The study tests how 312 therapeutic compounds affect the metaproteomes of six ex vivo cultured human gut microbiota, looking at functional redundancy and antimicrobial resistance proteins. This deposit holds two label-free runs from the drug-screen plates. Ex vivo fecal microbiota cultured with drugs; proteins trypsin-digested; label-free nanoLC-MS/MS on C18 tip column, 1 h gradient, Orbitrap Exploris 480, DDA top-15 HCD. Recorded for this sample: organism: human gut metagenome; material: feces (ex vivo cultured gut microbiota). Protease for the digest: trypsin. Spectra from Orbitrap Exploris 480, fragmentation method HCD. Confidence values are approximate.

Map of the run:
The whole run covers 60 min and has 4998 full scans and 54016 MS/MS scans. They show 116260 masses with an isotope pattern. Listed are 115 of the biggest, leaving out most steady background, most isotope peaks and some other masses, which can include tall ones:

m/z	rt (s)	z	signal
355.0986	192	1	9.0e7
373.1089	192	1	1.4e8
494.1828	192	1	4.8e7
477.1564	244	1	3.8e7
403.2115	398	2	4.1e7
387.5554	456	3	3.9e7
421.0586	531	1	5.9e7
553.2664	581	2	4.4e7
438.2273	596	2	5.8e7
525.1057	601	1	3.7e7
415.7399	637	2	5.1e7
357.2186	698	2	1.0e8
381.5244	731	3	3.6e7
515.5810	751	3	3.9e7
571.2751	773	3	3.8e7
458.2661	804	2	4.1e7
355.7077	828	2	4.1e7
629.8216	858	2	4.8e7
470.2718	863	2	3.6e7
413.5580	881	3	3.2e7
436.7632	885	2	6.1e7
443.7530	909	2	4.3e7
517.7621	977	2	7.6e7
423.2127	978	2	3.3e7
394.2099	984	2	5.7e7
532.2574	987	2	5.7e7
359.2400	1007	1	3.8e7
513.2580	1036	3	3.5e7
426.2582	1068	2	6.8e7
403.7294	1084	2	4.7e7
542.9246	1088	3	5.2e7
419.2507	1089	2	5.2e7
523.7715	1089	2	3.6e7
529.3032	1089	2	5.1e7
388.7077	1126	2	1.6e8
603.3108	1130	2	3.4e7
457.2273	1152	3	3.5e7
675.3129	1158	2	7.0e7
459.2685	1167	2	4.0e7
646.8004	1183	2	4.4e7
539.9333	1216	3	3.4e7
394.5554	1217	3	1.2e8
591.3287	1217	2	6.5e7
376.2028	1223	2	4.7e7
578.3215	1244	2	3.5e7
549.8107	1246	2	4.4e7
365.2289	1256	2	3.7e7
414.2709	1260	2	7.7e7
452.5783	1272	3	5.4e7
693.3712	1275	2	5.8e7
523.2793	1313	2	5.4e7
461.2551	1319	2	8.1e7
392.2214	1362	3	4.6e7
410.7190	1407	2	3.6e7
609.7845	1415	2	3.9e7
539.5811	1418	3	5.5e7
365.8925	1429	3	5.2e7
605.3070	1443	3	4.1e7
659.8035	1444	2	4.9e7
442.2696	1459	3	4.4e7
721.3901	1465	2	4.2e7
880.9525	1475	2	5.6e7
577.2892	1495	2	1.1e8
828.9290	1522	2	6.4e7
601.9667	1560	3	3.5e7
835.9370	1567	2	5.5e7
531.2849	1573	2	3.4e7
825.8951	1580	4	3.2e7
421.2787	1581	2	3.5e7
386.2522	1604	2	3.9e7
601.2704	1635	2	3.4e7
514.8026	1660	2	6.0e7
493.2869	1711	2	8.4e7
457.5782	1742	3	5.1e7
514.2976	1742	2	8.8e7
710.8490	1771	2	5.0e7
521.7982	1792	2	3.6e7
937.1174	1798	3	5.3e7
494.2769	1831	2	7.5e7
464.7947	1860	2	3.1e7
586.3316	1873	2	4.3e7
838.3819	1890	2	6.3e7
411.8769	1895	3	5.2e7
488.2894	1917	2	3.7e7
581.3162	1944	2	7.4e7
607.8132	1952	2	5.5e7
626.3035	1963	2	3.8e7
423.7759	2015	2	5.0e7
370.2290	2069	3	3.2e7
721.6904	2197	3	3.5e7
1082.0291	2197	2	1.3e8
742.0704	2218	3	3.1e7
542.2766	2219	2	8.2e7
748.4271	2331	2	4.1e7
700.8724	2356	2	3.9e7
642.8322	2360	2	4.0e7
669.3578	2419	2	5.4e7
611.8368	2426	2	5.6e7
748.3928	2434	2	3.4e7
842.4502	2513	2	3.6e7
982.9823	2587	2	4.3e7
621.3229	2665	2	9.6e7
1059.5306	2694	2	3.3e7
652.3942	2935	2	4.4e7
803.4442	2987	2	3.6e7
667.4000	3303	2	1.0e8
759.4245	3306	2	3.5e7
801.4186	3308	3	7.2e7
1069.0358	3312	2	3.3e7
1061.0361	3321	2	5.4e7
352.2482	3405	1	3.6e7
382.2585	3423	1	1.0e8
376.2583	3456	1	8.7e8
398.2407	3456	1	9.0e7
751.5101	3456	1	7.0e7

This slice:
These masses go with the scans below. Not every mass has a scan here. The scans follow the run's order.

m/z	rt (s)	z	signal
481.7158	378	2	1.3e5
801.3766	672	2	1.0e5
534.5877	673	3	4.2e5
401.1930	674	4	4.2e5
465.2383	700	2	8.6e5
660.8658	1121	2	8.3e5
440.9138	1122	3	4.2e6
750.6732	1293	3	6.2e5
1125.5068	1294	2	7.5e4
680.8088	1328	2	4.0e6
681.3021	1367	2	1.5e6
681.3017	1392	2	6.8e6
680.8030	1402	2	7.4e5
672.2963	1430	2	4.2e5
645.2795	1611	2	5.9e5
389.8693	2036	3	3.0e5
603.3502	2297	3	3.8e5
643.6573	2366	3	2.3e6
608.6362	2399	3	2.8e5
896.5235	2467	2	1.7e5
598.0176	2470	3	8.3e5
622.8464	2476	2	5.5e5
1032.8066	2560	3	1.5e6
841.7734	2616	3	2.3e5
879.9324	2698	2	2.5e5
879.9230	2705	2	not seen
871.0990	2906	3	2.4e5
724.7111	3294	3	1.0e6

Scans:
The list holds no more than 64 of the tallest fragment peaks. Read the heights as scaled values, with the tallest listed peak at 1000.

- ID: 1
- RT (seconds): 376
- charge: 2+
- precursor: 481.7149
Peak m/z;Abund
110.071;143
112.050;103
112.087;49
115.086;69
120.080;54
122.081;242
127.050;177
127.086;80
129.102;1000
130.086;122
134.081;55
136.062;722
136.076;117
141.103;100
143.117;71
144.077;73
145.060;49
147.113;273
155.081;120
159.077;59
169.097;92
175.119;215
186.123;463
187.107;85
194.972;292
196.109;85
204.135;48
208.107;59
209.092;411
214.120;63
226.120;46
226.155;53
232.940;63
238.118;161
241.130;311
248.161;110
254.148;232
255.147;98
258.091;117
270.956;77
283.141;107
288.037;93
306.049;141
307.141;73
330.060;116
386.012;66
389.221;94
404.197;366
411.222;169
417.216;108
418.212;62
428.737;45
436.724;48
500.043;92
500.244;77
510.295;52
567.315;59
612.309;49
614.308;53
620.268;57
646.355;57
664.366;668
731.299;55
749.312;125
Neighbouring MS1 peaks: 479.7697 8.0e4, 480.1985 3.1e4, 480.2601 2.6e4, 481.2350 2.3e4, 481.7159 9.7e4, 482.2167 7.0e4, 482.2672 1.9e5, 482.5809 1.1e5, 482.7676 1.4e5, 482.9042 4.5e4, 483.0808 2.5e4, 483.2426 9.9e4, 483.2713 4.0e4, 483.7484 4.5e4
Shortlist: unassigned

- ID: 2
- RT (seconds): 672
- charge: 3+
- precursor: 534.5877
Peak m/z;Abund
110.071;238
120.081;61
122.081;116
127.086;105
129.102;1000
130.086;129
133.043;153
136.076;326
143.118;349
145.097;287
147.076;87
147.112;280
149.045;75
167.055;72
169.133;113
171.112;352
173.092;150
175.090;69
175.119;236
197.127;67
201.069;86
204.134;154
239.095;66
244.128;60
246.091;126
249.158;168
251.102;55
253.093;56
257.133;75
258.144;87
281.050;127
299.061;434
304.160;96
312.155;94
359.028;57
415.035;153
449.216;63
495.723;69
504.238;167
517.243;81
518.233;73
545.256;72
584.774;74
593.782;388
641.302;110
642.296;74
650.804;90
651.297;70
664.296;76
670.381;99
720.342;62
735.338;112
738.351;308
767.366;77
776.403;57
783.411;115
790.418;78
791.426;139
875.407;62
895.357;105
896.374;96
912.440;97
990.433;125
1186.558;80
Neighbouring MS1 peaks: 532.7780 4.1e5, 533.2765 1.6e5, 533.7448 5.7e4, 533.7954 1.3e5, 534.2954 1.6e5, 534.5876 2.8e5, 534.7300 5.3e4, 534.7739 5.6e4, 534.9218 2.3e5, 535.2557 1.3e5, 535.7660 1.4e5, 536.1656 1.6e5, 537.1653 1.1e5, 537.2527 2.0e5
Shortlist:
1. VAMNPVDHPHGGGEGK (99%)
Peak annotations: 147.112 -> y1, 204.134 -> y2, 504.238 -> y6, 641.302 -> y7, 738.351 -> y8, 875.407 -> y9, 990.433 -> y10, 495.723 -> y10^2+, 545.256 -> y11^2+, 1186.558 -> y12, 593.782 -> y12^2+, 650.804 -> y13^2+, 171.112 -> b2, 129.102 -> y1-H2O, 130.086 -> y1-NH3, 720.342 -> y8-H2O, 584.774 -> y12-H2O^2+, 642.296 -> y13-NH3^2+, 143.118 -> a2, 312.155 -> int PVD, 449.216 -> int PVDH, 110.071 -> imm H

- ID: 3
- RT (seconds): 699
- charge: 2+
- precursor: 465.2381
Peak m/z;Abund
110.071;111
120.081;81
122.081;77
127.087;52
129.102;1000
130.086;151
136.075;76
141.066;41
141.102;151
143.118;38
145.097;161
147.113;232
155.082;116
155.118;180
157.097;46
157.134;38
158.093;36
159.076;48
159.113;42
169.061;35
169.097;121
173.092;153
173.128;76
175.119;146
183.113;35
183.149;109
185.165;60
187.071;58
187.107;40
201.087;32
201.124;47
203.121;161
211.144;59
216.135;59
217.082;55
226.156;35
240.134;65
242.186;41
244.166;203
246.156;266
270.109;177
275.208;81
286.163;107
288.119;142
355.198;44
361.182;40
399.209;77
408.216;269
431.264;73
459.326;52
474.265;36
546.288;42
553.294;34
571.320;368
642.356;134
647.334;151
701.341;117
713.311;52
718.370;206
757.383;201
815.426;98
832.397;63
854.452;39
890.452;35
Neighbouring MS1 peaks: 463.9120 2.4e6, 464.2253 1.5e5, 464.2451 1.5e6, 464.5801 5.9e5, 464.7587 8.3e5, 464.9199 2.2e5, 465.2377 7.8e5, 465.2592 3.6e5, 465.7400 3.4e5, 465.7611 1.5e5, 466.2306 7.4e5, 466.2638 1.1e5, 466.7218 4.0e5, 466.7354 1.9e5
Shortlist:
1. ATDAPIDAR (99%)
Peak annotations: 175.119 -> y1, 246.156 -> y2, 361.182 -> y3, 474.265 -> y4, 571.320 -> y5, 286.163 -> y5^2+, 642.356 -> y6, 757.383 -> y7, 173.092 -> b2, 288.119 -> b3, 158.093 -> y1-NH3, 155.082 -> b2-H2O, 270.109 -> b3-H2O, 145.097 -> a2

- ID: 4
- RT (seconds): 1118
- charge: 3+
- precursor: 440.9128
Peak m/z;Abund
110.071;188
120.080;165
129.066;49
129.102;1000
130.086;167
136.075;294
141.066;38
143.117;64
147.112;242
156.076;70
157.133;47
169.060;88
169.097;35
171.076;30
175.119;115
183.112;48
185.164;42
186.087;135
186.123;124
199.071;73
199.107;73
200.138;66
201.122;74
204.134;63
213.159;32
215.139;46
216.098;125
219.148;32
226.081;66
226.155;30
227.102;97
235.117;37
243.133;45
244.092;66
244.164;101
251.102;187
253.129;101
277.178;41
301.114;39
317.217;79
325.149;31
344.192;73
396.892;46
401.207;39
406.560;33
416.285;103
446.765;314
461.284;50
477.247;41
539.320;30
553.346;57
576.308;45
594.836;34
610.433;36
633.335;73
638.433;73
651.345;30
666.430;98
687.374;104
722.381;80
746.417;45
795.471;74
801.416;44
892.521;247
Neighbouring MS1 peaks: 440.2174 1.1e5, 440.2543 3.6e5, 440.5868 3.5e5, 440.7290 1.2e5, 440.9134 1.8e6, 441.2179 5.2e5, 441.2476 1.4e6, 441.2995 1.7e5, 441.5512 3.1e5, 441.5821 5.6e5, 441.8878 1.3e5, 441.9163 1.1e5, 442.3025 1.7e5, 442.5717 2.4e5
Shortlist:
1. NEGKPELHVGLK (98%)
Peak annotations: 147.112 -> y1, 317.217 -> y3, 416.285 -> y4, 553.346 -> y5, 277.178 -> y5^2+, 666.430 -> y6, 795.471 -> y7, 892.521 -> y8, 446.765 -> y8^2+, 539.320 -> y10^2+, 244.092 -> b2, 301.114 -> b3, 129.102 -> y1-H2O, 130.086 -> y1-NH3, 594.836 -> y11-H2O^2+, 226.081 -> b2-H2O, 216.098 -> a2, 477.247 -> int PELH, 633.335 -> int PELHVG, 110.071 -> imm H

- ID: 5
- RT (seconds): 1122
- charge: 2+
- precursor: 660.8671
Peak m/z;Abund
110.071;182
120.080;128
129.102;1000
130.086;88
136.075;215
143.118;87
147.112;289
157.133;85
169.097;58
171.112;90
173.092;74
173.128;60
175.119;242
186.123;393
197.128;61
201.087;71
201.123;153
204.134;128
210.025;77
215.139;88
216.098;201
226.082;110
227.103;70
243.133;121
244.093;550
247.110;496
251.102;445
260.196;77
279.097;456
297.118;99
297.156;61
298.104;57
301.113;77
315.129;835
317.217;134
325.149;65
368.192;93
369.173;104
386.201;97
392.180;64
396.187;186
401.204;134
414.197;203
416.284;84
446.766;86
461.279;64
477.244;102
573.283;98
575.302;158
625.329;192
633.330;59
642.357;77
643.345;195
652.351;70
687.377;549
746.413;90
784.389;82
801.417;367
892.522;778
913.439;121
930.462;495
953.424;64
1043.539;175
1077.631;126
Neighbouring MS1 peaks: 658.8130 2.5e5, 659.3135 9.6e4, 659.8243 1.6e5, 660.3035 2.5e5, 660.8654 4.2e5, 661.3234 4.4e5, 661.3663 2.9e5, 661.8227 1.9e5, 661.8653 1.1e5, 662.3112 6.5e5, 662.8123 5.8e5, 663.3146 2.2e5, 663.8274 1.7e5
The same neutral mass as scan 4, in a different charge state and at about the same time. The peaks in common include that scan's b2, b3, y1, y3, y4, y8 and y8^2+.
Shortlist:
1. NEGKPELHVGLK (99%)
Peak annotations: 147.112 -> y1, 260.196 -> y2, 317.217 -> y3, 416.284 -> y4, 892.522 -> y8, 446.766 -> y8^2+, 1077.631 -> y10, 244.093 -> b2, 301.113 -> b3, 129.102 -> y1-H2O, 130.086 -> y1-NH3, 226.082 -> b2-H2O, 216.098 -> a2, 652.351 -> precursor-NH3^2+, 477.244 -> int PELH, 633.330 -> int PELHVG, 110.071 -> imm H

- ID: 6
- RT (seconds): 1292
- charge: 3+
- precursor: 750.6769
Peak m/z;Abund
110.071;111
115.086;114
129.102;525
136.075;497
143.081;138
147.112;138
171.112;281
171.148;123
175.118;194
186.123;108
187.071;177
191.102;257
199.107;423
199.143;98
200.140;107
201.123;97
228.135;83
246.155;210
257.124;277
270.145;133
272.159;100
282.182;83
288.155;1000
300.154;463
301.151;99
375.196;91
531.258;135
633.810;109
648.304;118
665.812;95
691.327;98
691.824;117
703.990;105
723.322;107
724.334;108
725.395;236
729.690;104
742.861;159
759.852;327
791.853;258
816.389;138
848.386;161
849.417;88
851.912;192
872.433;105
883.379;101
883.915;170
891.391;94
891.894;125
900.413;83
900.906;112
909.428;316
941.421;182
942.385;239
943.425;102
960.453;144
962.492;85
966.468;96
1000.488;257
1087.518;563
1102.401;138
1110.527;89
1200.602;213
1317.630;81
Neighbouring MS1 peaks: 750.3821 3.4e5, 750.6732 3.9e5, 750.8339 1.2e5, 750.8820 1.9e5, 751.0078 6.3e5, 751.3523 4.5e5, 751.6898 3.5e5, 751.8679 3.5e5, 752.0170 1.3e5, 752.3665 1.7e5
Shortlist:
1. KVSPNDHANFGQSTNDSYPTA (90%)
Peak annotations: 191.102 -> y2, 288.155 -> y3, 849.417 -> b8, 1110.527 -> b10, 648.304 -> b12^2+, 691.824 -> b13^2+, 270.145 -> y3-H2O, 891.391 -> b17-H2O^2+, 110.071 -> imm H, 136.075 -> imm Y, 891.894 -> b17-H2O^2+ isotope

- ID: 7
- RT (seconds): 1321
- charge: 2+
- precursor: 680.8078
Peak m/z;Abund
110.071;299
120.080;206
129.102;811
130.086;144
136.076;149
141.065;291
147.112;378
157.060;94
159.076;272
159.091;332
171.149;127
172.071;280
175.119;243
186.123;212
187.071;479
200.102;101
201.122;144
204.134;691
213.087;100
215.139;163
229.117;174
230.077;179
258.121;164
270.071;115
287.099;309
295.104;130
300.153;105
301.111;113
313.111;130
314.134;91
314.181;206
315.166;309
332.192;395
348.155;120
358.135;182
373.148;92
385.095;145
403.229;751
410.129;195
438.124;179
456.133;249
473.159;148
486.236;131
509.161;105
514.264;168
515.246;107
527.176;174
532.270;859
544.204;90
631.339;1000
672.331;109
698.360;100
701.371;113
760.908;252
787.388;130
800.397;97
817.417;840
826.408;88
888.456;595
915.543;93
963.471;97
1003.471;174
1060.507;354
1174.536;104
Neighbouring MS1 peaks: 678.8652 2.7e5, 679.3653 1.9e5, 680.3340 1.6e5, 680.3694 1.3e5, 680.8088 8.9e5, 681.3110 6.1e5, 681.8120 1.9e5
Shortlist:
1. ADNGDAWVEAQGK (99%)
Peak annotations: 147.112 -> y1, 204.134 -> y2, 332.192 -> y3, 403.229 -> y4, 532.270 -> y5, 631.339 -> y6, 817.417 -> y7, 888.456 -> y8, 1003.471 -> y9, 1060.507 -> y10, 1174.536 -> y11, 187.071 -> b2, 301.111 -> b3, 358.135 -> b4, 473.159 -> b5, 544.204 -> b6, 129.102 -> y1-H2O, 130.086 -> y1-NH3, 186.123 -> y2-H2O, 314.181 -> y3-H2O, 315.166 -> y3-NH3, 514.264 -> y5-H2O, 515.246 -> y5-NH3, 800.397 -> y7-NH3, 456.133 -> b5-NH3, 527.176 -> b6-NH3, 159.076 -> a2, 172.071 -> int NG, 200.102 -> int AQ, 201.122 -> int VE-CO, 229.117 -> int VE, 230.077 -> int DN, 258.121 -> int AW, 287.099 -> int DNG, 300.153 -> int VEA, 373.148 -> int DAW, 486.236 -> int AWVE, 159.091 -> imm W

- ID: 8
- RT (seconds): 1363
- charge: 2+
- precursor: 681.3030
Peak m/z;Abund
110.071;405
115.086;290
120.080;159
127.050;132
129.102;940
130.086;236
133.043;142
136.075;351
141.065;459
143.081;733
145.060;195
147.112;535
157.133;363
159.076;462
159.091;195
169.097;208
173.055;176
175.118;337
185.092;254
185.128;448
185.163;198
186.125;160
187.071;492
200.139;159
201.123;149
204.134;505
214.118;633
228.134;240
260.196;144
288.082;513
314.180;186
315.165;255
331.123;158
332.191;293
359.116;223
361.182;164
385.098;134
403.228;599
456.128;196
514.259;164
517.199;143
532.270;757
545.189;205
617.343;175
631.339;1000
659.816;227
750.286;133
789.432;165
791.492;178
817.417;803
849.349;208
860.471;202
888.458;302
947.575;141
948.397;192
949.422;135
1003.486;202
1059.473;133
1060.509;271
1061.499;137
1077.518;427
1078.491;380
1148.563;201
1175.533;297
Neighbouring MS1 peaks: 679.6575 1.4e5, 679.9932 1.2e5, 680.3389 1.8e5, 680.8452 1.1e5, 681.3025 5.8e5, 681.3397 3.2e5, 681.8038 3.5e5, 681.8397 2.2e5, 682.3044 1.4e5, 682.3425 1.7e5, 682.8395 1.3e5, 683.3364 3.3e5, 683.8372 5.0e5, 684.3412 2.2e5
Compared with scan 7, the neutral mass is about 0.99 Da heavier. Recurring here: scan 7's y3, y4, y5, y6, y7, y8, y9 and y10. Shifted by that mass: scan 7's b4 to 359.116, b6 to 545.189, y11 to 1175.533.
Shortlist:
1. ADN[Deamidated]GDAWVEAQGK (98%)
Peak annotations: 147.112 -> y1, 204.134 -> y2, 332.191 -> y3, 403.228 -> y4, 532.270 -> y5, 631.339 -> y6, 817.417 -> y7, 888.458 -> y8, 1003.486 -> y9, 1060.509 -> y10, 1175.533 -> y11, 187.071 -> b2, 359.116 -> b4, 545.189 -> b6, 129.102 -> y1-H2O, 130.086 -> y1-NH3, 186.125 -> y2-H2O, 314.180 -> y3-H2O, 315.165 -> y3-NH3, 514.259 -> y5-H2O, 456.128 -> b5-H2O, 159.076 -> a2, 331.123 -> a4, 145.060 -> int N[Deamidated]G-CO, 173.055 -> int N[Deamidated]G, 288.082 -> int DN[Deamidated]G, 159.091 -> imm W

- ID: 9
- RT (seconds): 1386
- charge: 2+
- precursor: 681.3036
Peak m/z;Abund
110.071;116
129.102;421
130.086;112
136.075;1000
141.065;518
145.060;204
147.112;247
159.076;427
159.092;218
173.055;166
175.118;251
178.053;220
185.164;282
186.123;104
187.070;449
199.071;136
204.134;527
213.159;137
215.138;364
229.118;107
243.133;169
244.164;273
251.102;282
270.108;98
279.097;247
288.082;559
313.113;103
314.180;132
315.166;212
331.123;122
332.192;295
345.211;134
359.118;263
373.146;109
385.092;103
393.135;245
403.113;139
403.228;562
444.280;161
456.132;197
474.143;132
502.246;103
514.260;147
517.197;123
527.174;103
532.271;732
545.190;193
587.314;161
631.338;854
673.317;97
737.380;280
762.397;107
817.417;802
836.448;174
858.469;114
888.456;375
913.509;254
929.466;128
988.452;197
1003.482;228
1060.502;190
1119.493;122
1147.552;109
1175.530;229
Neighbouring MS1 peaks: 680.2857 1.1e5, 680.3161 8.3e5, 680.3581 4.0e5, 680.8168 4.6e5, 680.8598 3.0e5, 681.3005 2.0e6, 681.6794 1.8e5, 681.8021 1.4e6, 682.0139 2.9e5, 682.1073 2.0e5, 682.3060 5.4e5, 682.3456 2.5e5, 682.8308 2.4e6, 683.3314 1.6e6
Same precursor as scan 8 and at about the same time. Shared peaks include that scan's y4, y5, y6, y7, y8, y9, y10 and y11.
Shortlist:
1. ADN[Deamidated]GDAWVEAQGK (99%)
Peak annotations: 147.112 -> y1, 204.134 -> y2, 332.192 -> y3, 403.228 -> y4, 532.271 -> y5, 631.338 -> y6, 817.417 -> y7, 888.456 -> y8, 1003.482 -> y9, 502.246 -> y9^2+, 1060.502 -> y10, 1175.530 -> y11, 187.070 -> b2, 359.118 -> b4, 474.143 -> b5, 129.102 -> y1-H2O, 130.086 -> y1-NH3, 186.123 -> y2-H2O, 314.180 -> y3-H2O, 315.166 -> y3-NH3, 514.260 -> y5-H2O, 456.132 -> b5-H2O, 527.174 -> b6-H2O, 159.076 -> a2, 331.123 -> a4, 145.060 -> int N[Deamidated]G-CO, 173.055 -> int N[Deamidated]G, 229.118 -> int VE, 288.082 -> int DN[Deamidated]G, 159.092 -> imm W

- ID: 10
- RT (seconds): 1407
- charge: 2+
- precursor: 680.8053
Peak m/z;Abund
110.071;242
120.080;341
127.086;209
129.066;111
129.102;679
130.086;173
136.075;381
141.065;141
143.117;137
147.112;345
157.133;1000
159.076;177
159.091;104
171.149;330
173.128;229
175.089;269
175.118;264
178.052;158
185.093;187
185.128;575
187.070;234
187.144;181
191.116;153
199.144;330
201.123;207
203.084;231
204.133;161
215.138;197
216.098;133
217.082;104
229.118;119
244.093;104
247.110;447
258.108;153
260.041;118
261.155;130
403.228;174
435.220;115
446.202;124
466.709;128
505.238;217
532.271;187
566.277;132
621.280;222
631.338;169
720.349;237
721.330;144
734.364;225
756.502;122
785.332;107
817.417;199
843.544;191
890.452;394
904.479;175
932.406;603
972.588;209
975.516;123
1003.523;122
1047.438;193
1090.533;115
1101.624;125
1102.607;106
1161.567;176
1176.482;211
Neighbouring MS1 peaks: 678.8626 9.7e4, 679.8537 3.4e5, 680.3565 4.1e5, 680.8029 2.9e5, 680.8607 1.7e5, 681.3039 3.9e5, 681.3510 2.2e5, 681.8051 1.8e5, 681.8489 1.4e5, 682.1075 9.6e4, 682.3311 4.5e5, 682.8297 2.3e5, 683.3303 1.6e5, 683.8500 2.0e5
The same precursor as scan 7. The peaks in common include scan 7's b2, y1, y2, y4, y5, y6 and y7.
Shortlist:
1. ADNGDAWVEAQGK (90%)
Peak annotations: 147.112 -> y1, 204.133 -> y2, 403.228 -> y4, 532.271 -> y5, 631.338 -> y6, 817.417 -> y7, 187.070 -> b2, 129.102 -> y1-H2O, 130.086 -> y1-NH3, 159.076 -> a2, 159.091 -> imm W
Further peaks fit a co-eluting peptide: ALEDPNSEWGDK (2+, m/z 680.80): 185.128 -> b2, 505.238 -> y4, 932.406 -> y8, 1047.438 -> y9, 1176.482 -> y10

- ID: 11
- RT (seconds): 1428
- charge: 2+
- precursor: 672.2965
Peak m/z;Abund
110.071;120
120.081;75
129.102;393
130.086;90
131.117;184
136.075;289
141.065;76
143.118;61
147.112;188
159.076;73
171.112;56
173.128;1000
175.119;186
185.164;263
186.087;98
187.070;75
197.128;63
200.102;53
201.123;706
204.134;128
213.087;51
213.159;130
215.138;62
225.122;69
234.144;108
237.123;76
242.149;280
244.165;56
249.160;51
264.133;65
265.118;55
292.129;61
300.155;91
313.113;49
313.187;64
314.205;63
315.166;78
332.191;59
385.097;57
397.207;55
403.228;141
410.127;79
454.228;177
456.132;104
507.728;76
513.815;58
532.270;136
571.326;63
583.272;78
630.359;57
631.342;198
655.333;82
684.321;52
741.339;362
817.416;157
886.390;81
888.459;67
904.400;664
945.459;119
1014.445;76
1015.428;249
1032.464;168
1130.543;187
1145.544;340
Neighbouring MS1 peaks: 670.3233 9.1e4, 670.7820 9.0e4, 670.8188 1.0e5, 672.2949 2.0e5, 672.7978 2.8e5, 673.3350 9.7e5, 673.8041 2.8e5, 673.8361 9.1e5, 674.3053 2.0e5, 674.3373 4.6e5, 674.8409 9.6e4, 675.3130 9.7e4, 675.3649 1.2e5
Relative to scan 10, the neutral mass is about 17.02 Da lighter. The peaks in common include that scan's b2, y1, y2, y4, y5, y6 and y7.
Shortlist:
1. ADN[Ammonia-loss]GDAWVEAQGK (70%)
Peak annotations: 147.112 -> y1, 204.134 -> y2, 332.191 -> y3, 403.228 -> y4, 532.270 -> y5, 631.342 -> y6, 817.416 -> y7, 888.459 -> y8, 187.070 -> b2, 456.132 -> b5, 129.102 -> y1-H2O, 130.086 -> y1-NH3, 315.166 -> y3-NH3, 159.076 -> a2

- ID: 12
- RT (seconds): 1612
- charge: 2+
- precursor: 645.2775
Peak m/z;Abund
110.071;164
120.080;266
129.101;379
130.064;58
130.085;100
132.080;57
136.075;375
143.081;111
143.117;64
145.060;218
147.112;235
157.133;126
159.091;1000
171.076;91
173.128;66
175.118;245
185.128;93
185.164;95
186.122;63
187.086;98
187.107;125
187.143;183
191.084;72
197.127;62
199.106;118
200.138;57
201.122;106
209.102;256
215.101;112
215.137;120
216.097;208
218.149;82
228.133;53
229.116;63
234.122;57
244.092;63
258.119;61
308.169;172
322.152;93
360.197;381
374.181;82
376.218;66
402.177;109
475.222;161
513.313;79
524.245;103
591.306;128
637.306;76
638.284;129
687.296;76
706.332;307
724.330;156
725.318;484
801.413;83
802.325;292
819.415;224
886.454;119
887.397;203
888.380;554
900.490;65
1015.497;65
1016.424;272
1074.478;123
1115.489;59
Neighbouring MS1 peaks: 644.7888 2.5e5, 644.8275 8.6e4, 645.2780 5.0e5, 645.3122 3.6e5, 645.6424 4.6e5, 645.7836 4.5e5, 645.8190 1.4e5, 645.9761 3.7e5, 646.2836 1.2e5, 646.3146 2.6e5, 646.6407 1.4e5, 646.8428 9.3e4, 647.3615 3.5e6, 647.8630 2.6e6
Shortlist:
1. SGAWYSYNGER (99%)
Peak annotations: 175.118 -> y1, 475.222 -> y4, 638.284 -> y5, 725.318 -> y6, 888.380 -> y7, 145.060 -> b2, 216.097 -> b3, 402.177 -> b4, 374.181 -> a4, 136.075 -> imm Y, 159.091 -> imm W

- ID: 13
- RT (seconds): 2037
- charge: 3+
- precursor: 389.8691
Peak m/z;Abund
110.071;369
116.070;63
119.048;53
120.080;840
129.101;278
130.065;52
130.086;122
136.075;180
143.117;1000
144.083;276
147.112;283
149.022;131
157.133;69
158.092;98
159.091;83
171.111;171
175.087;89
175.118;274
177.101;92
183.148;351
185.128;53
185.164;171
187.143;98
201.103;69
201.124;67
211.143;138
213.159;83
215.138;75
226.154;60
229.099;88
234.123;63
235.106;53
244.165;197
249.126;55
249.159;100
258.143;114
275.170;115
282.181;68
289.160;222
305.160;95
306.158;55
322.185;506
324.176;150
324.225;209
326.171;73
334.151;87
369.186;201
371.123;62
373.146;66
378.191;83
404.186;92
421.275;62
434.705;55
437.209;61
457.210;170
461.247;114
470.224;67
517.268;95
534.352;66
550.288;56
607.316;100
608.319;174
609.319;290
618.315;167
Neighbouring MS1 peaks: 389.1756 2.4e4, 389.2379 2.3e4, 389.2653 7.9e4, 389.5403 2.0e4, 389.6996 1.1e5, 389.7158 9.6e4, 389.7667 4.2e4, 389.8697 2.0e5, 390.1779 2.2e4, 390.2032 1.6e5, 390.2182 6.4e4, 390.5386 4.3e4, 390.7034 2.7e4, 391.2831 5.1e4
Shortlist:
1. PIAMHTLDGGR (99%)
Peak annotations: 175.118 -> y1, 289.160 -> y3, 404.186 -> y4, 517.268 -> y5, 618.315 -> y6, 378.191 -> y7^2+, 211.143 -> b2, 282.181 -> b3, 326.171 -> b6^2+, 158.092 -> y1-NH3, 369.186 -> y7-H2O^2+, 434.705 -> y8-H2O^2+, 470.224 -> y9-H2O^2+, 183.148 -> a2, 110.071 -> imm H

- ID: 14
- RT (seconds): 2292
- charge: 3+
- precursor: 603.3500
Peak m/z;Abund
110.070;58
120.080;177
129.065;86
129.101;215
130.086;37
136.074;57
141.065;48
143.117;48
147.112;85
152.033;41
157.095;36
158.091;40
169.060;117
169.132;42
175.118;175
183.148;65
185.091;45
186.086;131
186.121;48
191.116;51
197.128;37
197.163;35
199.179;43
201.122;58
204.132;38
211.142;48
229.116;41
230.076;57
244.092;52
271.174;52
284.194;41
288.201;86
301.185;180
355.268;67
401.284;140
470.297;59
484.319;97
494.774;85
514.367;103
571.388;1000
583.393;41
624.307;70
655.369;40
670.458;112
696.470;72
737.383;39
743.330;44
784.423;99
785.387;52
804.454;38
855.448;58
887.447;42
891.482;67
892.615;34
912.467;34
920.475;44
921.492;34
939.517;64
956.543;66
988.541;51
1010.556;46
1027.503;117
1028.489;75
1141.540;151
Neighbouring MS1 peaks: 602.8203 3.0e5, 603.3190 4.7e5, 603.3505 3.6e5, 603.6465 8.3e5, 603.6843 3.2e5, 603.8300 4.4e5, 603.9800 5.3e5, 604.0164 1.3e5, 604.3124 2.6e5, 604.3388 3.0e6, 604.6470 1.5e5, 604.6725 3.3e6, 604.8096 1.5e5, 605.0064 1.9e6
Shortlist:
1. SPM[Oxidation]LVEKDPVIVPVLR (90%)
Peak annotations: 175.118 -> y1, 288.201 -> y2, 484.319 -> y4, 583.393 -> y5, 696.470 -> y6, 185.091 -> b2, 158.091 -> y1-NH3, 271.174 -> y2-NH3, 157.095 -> a2

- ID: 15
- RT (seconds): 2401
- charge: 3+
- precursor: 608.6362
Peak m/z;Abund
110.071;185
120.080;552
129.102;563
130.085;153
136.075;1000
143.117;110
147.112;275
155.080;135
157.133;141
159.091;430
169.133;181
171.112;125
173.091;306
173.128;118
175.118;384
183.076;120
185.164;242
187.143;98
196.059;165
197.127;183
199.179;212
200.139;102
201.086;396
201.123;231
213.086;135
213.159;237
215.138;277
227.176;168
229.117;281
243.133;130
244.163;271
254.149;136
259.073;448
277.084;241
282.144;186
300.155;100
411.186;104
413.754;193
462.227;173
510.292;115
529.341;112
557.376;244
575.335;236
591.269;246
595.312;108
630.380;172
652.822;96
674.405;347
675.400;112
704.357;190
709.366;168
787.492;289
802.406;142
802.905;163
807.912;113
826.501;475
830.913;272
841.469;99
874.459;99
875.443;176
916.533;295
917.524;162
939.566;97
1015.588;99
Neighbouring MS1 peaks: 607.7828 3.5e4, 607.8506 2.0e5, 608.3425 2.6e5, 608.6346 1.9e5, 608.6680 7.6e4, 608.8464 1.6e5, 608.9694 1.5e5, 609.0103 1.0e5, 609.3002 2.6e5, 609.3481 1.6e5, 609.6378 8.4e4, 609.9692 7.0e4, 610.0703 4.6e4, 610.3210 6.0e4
Shortlist:
1. YGWIDRDTLLESAER (99%)
Peak annotations: 175.118 -> y1, 462.227 -> y4, 591.269 -> y5, 704.357 -> y6, 595.312 -> y10^2+, 652.822 -> y11^2+, 709.366 -> y12^2+, 802.406 -> y13^2+, 830.913 -> y14^2+, 136.075 -> imm Y, 159.091 -> imm W, 802.905 -> y13^2+ isotope
Further peaks fit a co-eluting peptide: EAVEIVSEVLK (2+, m/z 608.34): 147.112 -> y1, 201.086 -> b2, 300.155 -> b3, 575.335 -> y5, 674.405 -> y6, 787.492 -> y7, 916.533 -> y8

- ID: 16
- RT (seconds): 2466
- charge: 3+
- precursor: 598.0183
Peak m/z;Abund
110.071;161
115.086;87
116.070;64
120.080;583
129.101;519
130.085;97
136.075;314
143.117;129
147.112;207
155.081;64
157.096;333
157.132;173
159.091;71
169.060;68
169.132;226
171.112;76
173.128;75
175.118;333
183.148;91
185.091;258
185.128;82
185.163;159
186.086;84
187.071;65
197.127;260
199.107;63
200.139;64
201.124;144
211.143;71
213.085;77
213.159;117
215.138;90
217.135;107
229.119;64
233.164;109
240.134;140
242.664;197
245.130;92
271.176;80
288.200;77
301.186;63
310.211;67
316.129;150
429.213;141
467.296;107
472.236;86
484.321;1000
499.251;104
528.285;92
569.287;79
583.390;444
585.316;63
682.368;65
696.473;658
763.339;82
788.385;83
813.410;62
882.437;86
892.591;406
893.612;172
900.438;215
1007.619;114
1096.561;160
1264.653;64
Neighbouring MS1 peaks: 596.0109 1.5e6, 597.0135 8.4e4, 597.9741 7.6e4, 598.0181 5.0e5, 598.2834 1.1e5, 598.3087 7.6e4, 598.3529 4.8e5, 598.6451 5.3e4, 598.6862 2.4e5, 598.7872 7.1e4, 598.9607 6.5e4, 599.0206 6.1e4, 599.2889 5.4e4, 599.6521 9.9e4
Against scan 14, this peptide measures about 16.00 Da lighter. The peaks in common include that scan's b2, y1, y2, y4, y5 and y6.
Shortlist:
1. SPMLVEKDPVIVPVLR (99%)
Peak annotations: 175.118 -> y1, 288.200 -> y2, 484.321 -> y4, 242.664 -> y4^2+, 583.390 -> y5, 696.473 -> y6, 892.591 -> y8, 1007.619 -> y9, 185.091 -> b2, 316.129 -> b3, 429.213 -> b4, 528.285 -> b5, 900.438 -> b8, 499.251 -> b9^2+, 1096.561 -> b10, 271.176 -> y2-NH3, 467.296 -> y4-NH3, 882.437 -> b8-H2O, 157.096 -> a2, 169.132 -> int PV-CO, 185.163 -> int LV-CO, 197.127 -> int PV, 201.124 -> int VE-CO, 213.085 -> int DP, 213.159 -> int LV, 217.135 -> int ML-CO, 229.119 -> int VE, 245.130 -> int ML, 310.211 -> int PVI, 472.236 -> int VEKD

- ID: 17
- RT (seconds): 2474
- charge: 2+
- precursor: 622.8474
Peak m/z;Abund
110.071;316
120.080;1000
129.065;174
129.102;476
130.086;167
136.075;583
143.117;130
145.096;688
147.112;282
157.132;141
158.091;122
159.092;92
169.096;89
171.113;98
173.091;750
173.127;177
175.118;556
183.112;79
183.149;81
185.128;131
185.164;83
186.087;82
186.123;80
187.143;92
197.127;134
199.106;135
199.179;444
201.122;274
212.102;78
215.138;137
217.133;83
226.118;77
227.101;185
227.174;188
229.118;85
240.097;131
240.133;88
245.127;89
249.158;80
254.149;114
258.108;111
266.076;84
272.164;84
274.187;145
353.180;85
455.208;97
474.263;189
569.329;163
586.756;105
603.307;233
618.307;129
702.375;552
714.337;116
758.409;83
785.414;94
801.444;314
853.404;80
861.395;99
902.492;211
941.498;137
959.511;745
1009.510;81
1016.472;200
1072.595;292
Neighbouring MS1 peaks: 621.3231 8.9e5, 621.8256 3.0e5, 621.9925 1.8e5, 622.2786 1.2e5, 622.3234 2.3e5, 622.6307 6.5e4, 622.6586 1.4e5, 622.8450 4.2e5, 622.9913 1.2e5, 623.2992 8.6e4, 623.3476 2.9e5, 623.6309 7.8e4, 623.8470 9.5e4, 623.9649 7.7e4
Shortlist:
1. TALGTVVEAIDR (99%)
Peak annotations: 175.118 -> y1, 474.263 -> y4, 603.307 -> y5, 702.375 -> y6, 801.444 -> y7, 902.492 -> y8, 959.511 -> y9, 1072.595 -> y10, 173.091 -> b2, 158.091 -> y1-NH3, 941.498 -> y9-H2O, 145.096 -> a2

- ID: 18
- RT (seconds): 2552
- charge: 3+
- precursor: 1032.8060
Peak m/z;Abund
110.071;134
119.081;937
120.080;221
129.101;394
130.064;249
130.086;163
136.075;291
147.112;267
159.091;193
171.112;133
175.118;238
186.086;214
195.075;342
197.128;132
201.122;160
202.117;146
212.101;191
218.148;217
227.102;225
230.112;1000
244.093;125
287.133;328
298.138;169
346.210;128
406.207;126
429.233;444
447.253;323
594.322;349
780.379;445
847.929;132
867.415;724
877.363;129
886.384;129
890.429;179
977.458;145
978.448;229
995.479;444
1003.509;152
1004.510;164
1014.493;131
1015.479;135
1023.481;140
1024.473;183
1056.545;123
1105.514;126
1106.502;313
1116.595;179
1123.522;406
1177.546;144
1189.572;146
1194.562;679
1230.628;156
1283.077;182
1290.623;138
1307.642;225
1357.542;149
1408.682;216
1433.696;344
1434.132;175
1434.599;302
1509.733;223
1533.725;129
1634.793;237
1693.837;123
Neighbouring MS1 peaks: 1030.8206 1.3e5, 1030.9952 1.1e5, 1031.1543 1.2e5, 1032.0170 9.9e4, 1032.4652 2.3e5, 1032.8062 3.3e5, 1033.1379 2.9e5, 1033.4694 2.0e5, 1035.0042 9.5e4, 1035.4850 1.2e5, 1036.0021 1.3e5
Shortlist:
1. TQGFDDAVEAHDNWTTLAQQSGEFTQAK isolated at M+1 (85%)
2. TQGFDDAVEAHDN[Deamidated]WTTLAQQSGEFTQAK (10%)
The extra dalton could be deamidation or an isotope peak.
Peak annotations (best match): 147.112 -> y1, 218.148 -> y2, 346.210 -> y3, 447.253 -> y4, 594.322 -> y5, 780.379 -> y7, 867.415 -> y8, 995.479 -> y9, 1123.522 -> y10, 1194.562 -> y11, 1307.642 -> y12, 1408.682 -> y13, 1509.733 -> y14, 230.112 -> b2, 287.133 -> b3, 129.101 -> y1-H2O, 130.086 -> y1-NH3, 201.122 -> y2-NH3, 977.458 -> y9-H2O, 978.448 -> y9-NH3, 1105.514 -> y10-H2O, 1106.502 -> y10-NH3, 1177.546 -> y11-NH3, 1290.623 -> y12-NH3, 212.101 -> b2-H2O, 202.117 -> a2, 171.112 -> int AV, 186.086 -> int QG, 110.071 -> imm H, 120.080 -> imm F, 159.091 -> imm W

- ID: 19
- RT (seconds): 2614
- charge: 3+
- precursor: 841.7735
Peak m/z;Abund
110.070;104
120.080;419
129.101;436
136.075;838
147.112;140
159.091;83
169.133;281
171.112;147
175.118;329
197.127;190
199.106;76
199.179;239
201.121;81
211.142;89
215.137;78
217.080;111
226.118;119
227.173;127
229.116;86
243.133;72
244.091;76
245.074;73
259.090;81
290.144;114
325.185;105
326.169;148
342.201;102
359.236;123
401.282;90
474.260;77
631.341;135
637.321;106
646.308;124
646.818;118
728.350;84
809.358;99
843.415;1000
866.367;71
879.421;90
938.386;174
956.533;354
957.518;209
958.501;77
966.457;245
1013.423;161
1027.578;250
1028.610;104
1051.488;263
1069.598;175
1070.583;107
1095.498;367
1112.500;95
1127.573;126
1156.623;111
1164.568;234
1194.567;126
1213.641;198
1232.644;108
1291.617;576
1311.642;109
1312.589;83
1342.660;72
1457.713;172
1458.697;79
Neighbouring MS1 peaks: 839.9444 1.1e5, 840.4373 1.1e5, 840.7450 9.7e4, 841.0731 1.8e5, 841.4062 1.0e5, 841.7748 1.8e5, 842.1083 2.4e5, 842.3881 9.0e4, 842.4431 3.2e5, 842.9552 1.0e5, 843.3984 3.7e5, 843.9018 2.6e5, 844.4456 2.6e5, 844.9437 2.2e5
Shortlist:
1. EVKPQVFAGLYPVESNQYDALR (90%)
Peak annotations: 175.118 -> y1, 359.236 -> y3, 474.260 -> y4, 637.321 -> y5, 879.421 -> y7, 966.457 -> y8, 1095.498 -> y9, 1194.567 -> y10, 1291.617 -> y11, 646.308 -> y11^2+, 229.116 -> b2, 1069.598 -> b10, 1232.644 -> b11, 201.121 -> a2, 325.185 -> int PQV, 326.169 -> int PVE, 120.080 -> imm F, 136.075 -> imm Y

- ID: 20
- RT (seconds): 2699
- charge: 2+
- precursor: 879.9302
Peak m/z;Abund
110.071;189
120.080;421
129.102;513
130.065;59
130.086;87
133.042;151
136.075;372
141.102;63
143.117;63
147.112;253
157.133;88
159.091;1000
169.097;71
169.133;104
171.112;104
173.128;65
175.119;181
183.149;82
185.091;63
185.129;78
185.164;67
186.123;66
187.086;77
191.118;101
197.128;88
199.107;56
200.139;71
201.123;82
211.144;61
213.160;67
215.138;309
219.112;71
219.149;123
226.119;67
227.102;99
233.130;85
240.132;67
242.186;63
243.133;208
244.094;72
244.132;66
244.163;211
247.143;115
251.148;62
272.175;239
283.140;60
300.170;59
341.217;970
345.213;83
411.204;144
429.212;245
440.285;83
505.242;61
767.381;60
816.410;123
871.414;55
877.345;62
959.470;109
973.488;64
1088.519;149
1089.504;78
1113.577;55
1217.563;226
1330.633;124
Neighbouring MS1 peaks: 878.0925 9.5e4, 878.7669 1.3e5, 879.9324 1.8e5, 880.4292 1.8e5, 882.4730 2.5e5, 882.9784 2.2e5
Shortlist:
1. ELWIEEGDFAEVPPK (99%)
Peak annotations: 147.112 -> y1, 244.163 -> y2, 341.217 -> y3, 440.285 -> y4, 959.470 -> y9, 1088.519 -> y10, 1217.563 -> y11, 243.133 -> b2, 429.212 -> b3, 129.102 -> y1-H2O, 130.086 -> y1-NH3, 411.204 -> b3-H2O, 215.138 -> a2, 871.414 -> precursor-NH3^2+, 169.133 -> int VP-CO, 191.118 -> int FA-CO, 197.128 -> int VP, 219.112 -> int FA, 272.175 -> int LW-CO, 300.170 -> int LW, 120.080 -> imm F, 159.091 -> imm W

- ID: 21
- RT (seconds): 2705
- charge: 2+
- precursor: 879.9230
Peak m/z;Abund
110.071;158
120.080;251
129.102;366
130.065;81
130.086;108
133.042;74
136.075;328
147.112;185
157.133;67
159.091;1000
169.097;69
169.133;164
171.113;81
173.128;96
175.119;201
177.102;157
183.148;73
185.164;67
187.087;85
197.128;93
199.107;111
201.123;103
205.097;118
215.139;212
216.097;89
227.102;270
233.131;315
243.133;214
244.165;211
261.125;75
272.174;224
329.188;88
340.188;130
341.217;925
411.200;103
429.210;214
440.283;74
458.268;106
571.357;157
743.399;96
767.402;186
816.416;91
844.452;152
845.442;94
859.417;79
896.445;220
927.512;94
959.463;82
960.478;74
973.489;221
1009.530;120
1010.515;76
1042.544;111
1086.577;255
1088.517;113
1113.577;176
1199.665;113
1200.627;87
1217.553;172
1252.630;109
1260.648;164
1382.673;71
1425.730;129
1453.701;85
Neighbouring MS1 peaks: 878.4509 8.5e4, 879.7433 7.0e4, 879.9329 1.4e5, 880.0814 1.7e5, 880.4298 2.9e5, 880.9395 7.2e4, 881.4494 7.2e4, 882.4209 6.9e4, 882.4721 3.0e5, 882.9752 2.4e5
The same precursor as scan 20 and at about the same time. Shared peaks include that scan's b3, y1, y2, y3, y4, y9, y10 and y11.
Shortlist:
1. ELWIEEGDFAEVPPK (90%)
Peak annotations: 147.112 -> y1, 244.165 -> y2, 341.217 -> y3, 440.283 -> y4, 959.463 -> y9, 1088.517 -> y10, 1217.553 -> y11, 243.133 -> b2, 429.210 -> b3, 129.102 -> y1-H2O, 130.086 -> y1-NH3, 411.200 -> b3-H2O, 215.139 -> a2, 120.080 -> imm F, 159.091 -> imm W
Further peaks fit a co-eluting peptide: GFEPELLETGDLPSVR (2+, m/z 879.95): 175.119 -> y1, 205.097 -> b2, 458.268 -> y4, 571.357 -> y5, 743.399 -> y7, 844.452 -> y8, 973.489 -> y9, 1086.577 -> y10

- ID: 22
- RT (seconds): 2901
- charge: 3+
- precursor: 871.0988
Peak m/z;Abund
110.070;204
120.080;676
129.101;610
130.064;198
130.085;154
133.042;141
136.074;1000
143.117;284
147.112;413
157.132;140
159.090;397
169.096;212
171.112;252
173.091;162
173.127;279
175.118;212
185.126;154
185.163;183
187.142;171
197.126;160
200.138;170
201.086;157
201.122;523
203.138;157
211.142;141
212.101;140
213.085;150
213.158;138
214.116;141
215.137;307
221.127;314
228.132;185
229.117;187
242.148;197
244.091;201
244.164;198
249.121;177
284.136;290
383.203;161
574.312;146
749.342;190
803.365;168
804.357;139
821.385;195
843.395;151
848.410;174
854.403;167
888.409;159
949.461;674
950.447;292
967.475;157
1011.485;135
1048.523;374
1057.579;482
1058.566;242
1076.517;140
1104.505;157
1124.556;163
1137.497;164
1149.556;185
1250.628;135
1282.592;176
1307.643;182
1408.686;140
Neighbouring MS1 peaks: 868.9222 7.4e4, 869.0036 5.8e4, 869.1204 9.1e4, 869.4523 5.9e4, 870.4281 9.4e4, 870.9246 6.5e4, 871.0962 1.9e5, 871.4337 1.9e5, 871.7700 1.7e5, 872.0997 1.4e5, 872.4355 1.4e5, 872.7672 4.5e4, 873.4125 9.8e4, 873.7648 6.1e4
Shortlist:
1. TFSNNVSAPWVTGTTVTVDENLMK (90%)
Peak annotations: 147.112 -> y1, 749.342 -> y6, 848.410 -> y7, 949.461 -> y8, 1048.523 -> y9, 1149.556 -> y10, 1250.628 -> y11, 1307.643 -> y12, 1408.686 -> y13, 249.121 -> b2, 821.385 -> b8, 1104.505 -> b10, 129.101 -> y1-H2O, 130.085 -> y1-NH3, 803.365 -> b8-H2O, 804.357 -> b8-NH3, 221.127 -> a2, 383.203 -> int PWV, 120.080 -> imm F, 159.090 -> imm W

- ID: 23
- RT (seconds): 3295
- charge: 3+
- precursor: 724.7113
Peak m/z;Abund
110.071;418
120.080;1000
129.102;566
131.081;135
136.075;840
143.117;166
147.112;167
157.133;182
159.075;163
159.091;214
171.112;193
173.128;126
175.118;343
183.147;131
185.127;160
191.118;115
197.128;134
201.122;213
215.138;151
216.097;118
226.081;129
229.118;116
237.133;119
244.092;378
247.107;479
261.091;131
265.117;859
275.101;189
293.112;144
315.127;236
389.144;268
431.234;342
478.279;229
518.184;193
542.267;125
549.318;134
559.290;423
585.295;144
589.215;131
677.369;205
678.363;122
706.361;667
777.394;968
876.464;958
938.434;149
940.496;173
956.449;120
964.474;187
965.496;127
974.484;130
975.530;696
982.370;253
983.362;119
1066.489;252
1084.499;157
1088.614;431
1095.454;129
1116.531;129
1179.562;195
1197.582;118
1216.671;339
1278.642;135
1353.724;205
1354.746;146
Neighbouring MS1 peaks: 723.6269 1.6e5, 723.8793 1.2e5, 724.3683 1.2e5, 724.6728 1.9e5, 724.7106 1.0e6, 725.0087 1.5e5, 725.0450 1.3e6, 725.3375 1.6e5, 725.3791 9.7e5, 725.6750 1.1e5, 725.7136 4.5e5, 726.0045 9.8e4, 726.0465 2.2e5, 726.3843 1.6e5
Shortlist:
1. EYNEALVHQIVVAFQANAR (99%)
Peak annotations: 175.118 -> y1, 431.234 -> y4, 559.290 -> y5, 706.361 -> y6, 777.394 -> y7, 876.464 -> y8, 975.530 -> y9, 1088.614 -> y10, 1216.671 -> y11, 1353.724 -> y12, 677.369 -> y12^2+, 940.496 -> y17^2+, 293.112 -> b2, 956.449 -> b8, 1084.499 -> b9, 1197.582 -> b10, 542.267 -> y5-NH3, 275.101 -> b2-H2O, 389.144 -> b3-H2O, 518.184 -> b4-H2O, 938.434 -> b8-H2O, 1066.489 -> b9-H2O, 1179.562 -> b10-H2O, 1278.642 -> b11-H2O, 265.117 -> a2, 143.117 -> int VA-CO, 157.133 -> int AL-CO, 171.112 -> int VA, 185.127 -> int AL, 216.097 -> int NE-CO, 226.081 -> int NE-H2O, 237.133 -> int VH, 244.092 -> int NE, 315.127 -> int NEA, 110.071 -> imm H, 120.080 -> imm F, 136.075 -> imm Y

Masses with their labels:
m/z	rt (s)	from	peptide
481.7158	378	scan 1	not assigned
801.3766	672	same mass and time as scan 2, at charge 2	VAMNPVDHPHGGGEGK
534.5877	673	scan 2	VAMNPVDHPHGGGEGK
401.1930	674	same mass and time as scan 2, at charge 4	VAMNPVDHPHGGGEGK
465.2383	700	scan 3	ATDAPIDAR
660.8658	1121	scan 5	NEGKPELHVGLK
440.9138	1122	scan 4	NEGKPELHVGLK
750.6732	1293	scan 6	KVSPNDHANFGQSTNDSYPTA
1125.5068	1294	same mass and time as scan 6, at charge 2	KVSPNDHANFGQSTNDSYPTA
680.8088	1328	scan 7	ADNGDAWVEAQGK
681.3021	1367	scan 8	ADN[Deamidated]GDAWVEAQGK
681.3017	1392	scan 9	ADN[Deamidated]GDAWVEAQGK
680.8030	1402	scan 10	ADNGDAWVEAQGK
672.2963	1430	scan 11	ADN[Ammonia-loss]GDAWVEAQGK (uncertain)
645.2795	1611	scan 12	SGAWYSYNGER
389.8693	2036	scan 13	PIAMHTLDGGR
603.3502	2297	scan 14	SPM[Oxidation]LVEKDPVIVPVLR
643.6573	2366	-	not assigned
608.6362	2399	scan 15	YGWIDRDTLLESAER
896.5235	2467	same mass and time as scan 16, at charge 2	SPMLVEKDPVIVPVLR
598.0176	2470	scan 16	SPMLVEKDPVIVPVLR
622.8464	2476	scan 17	TALGTVVEAIDR
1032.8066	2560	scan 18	TQGFDDAVEAHDNWTTLAQQSGEFTQAK isolated at M+1
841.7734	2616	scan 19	EVKPQVFAGLYPVESNQYDALR
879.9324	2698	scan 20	ELWIEEGDFAEVPPK
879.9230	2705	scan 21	ELWIEEGDFAEVPPK
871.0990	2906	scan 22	TFSNNVSAPWVTGTTVTVDENLMK
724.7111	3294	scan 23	EYNEALVHQIVVAFQANAR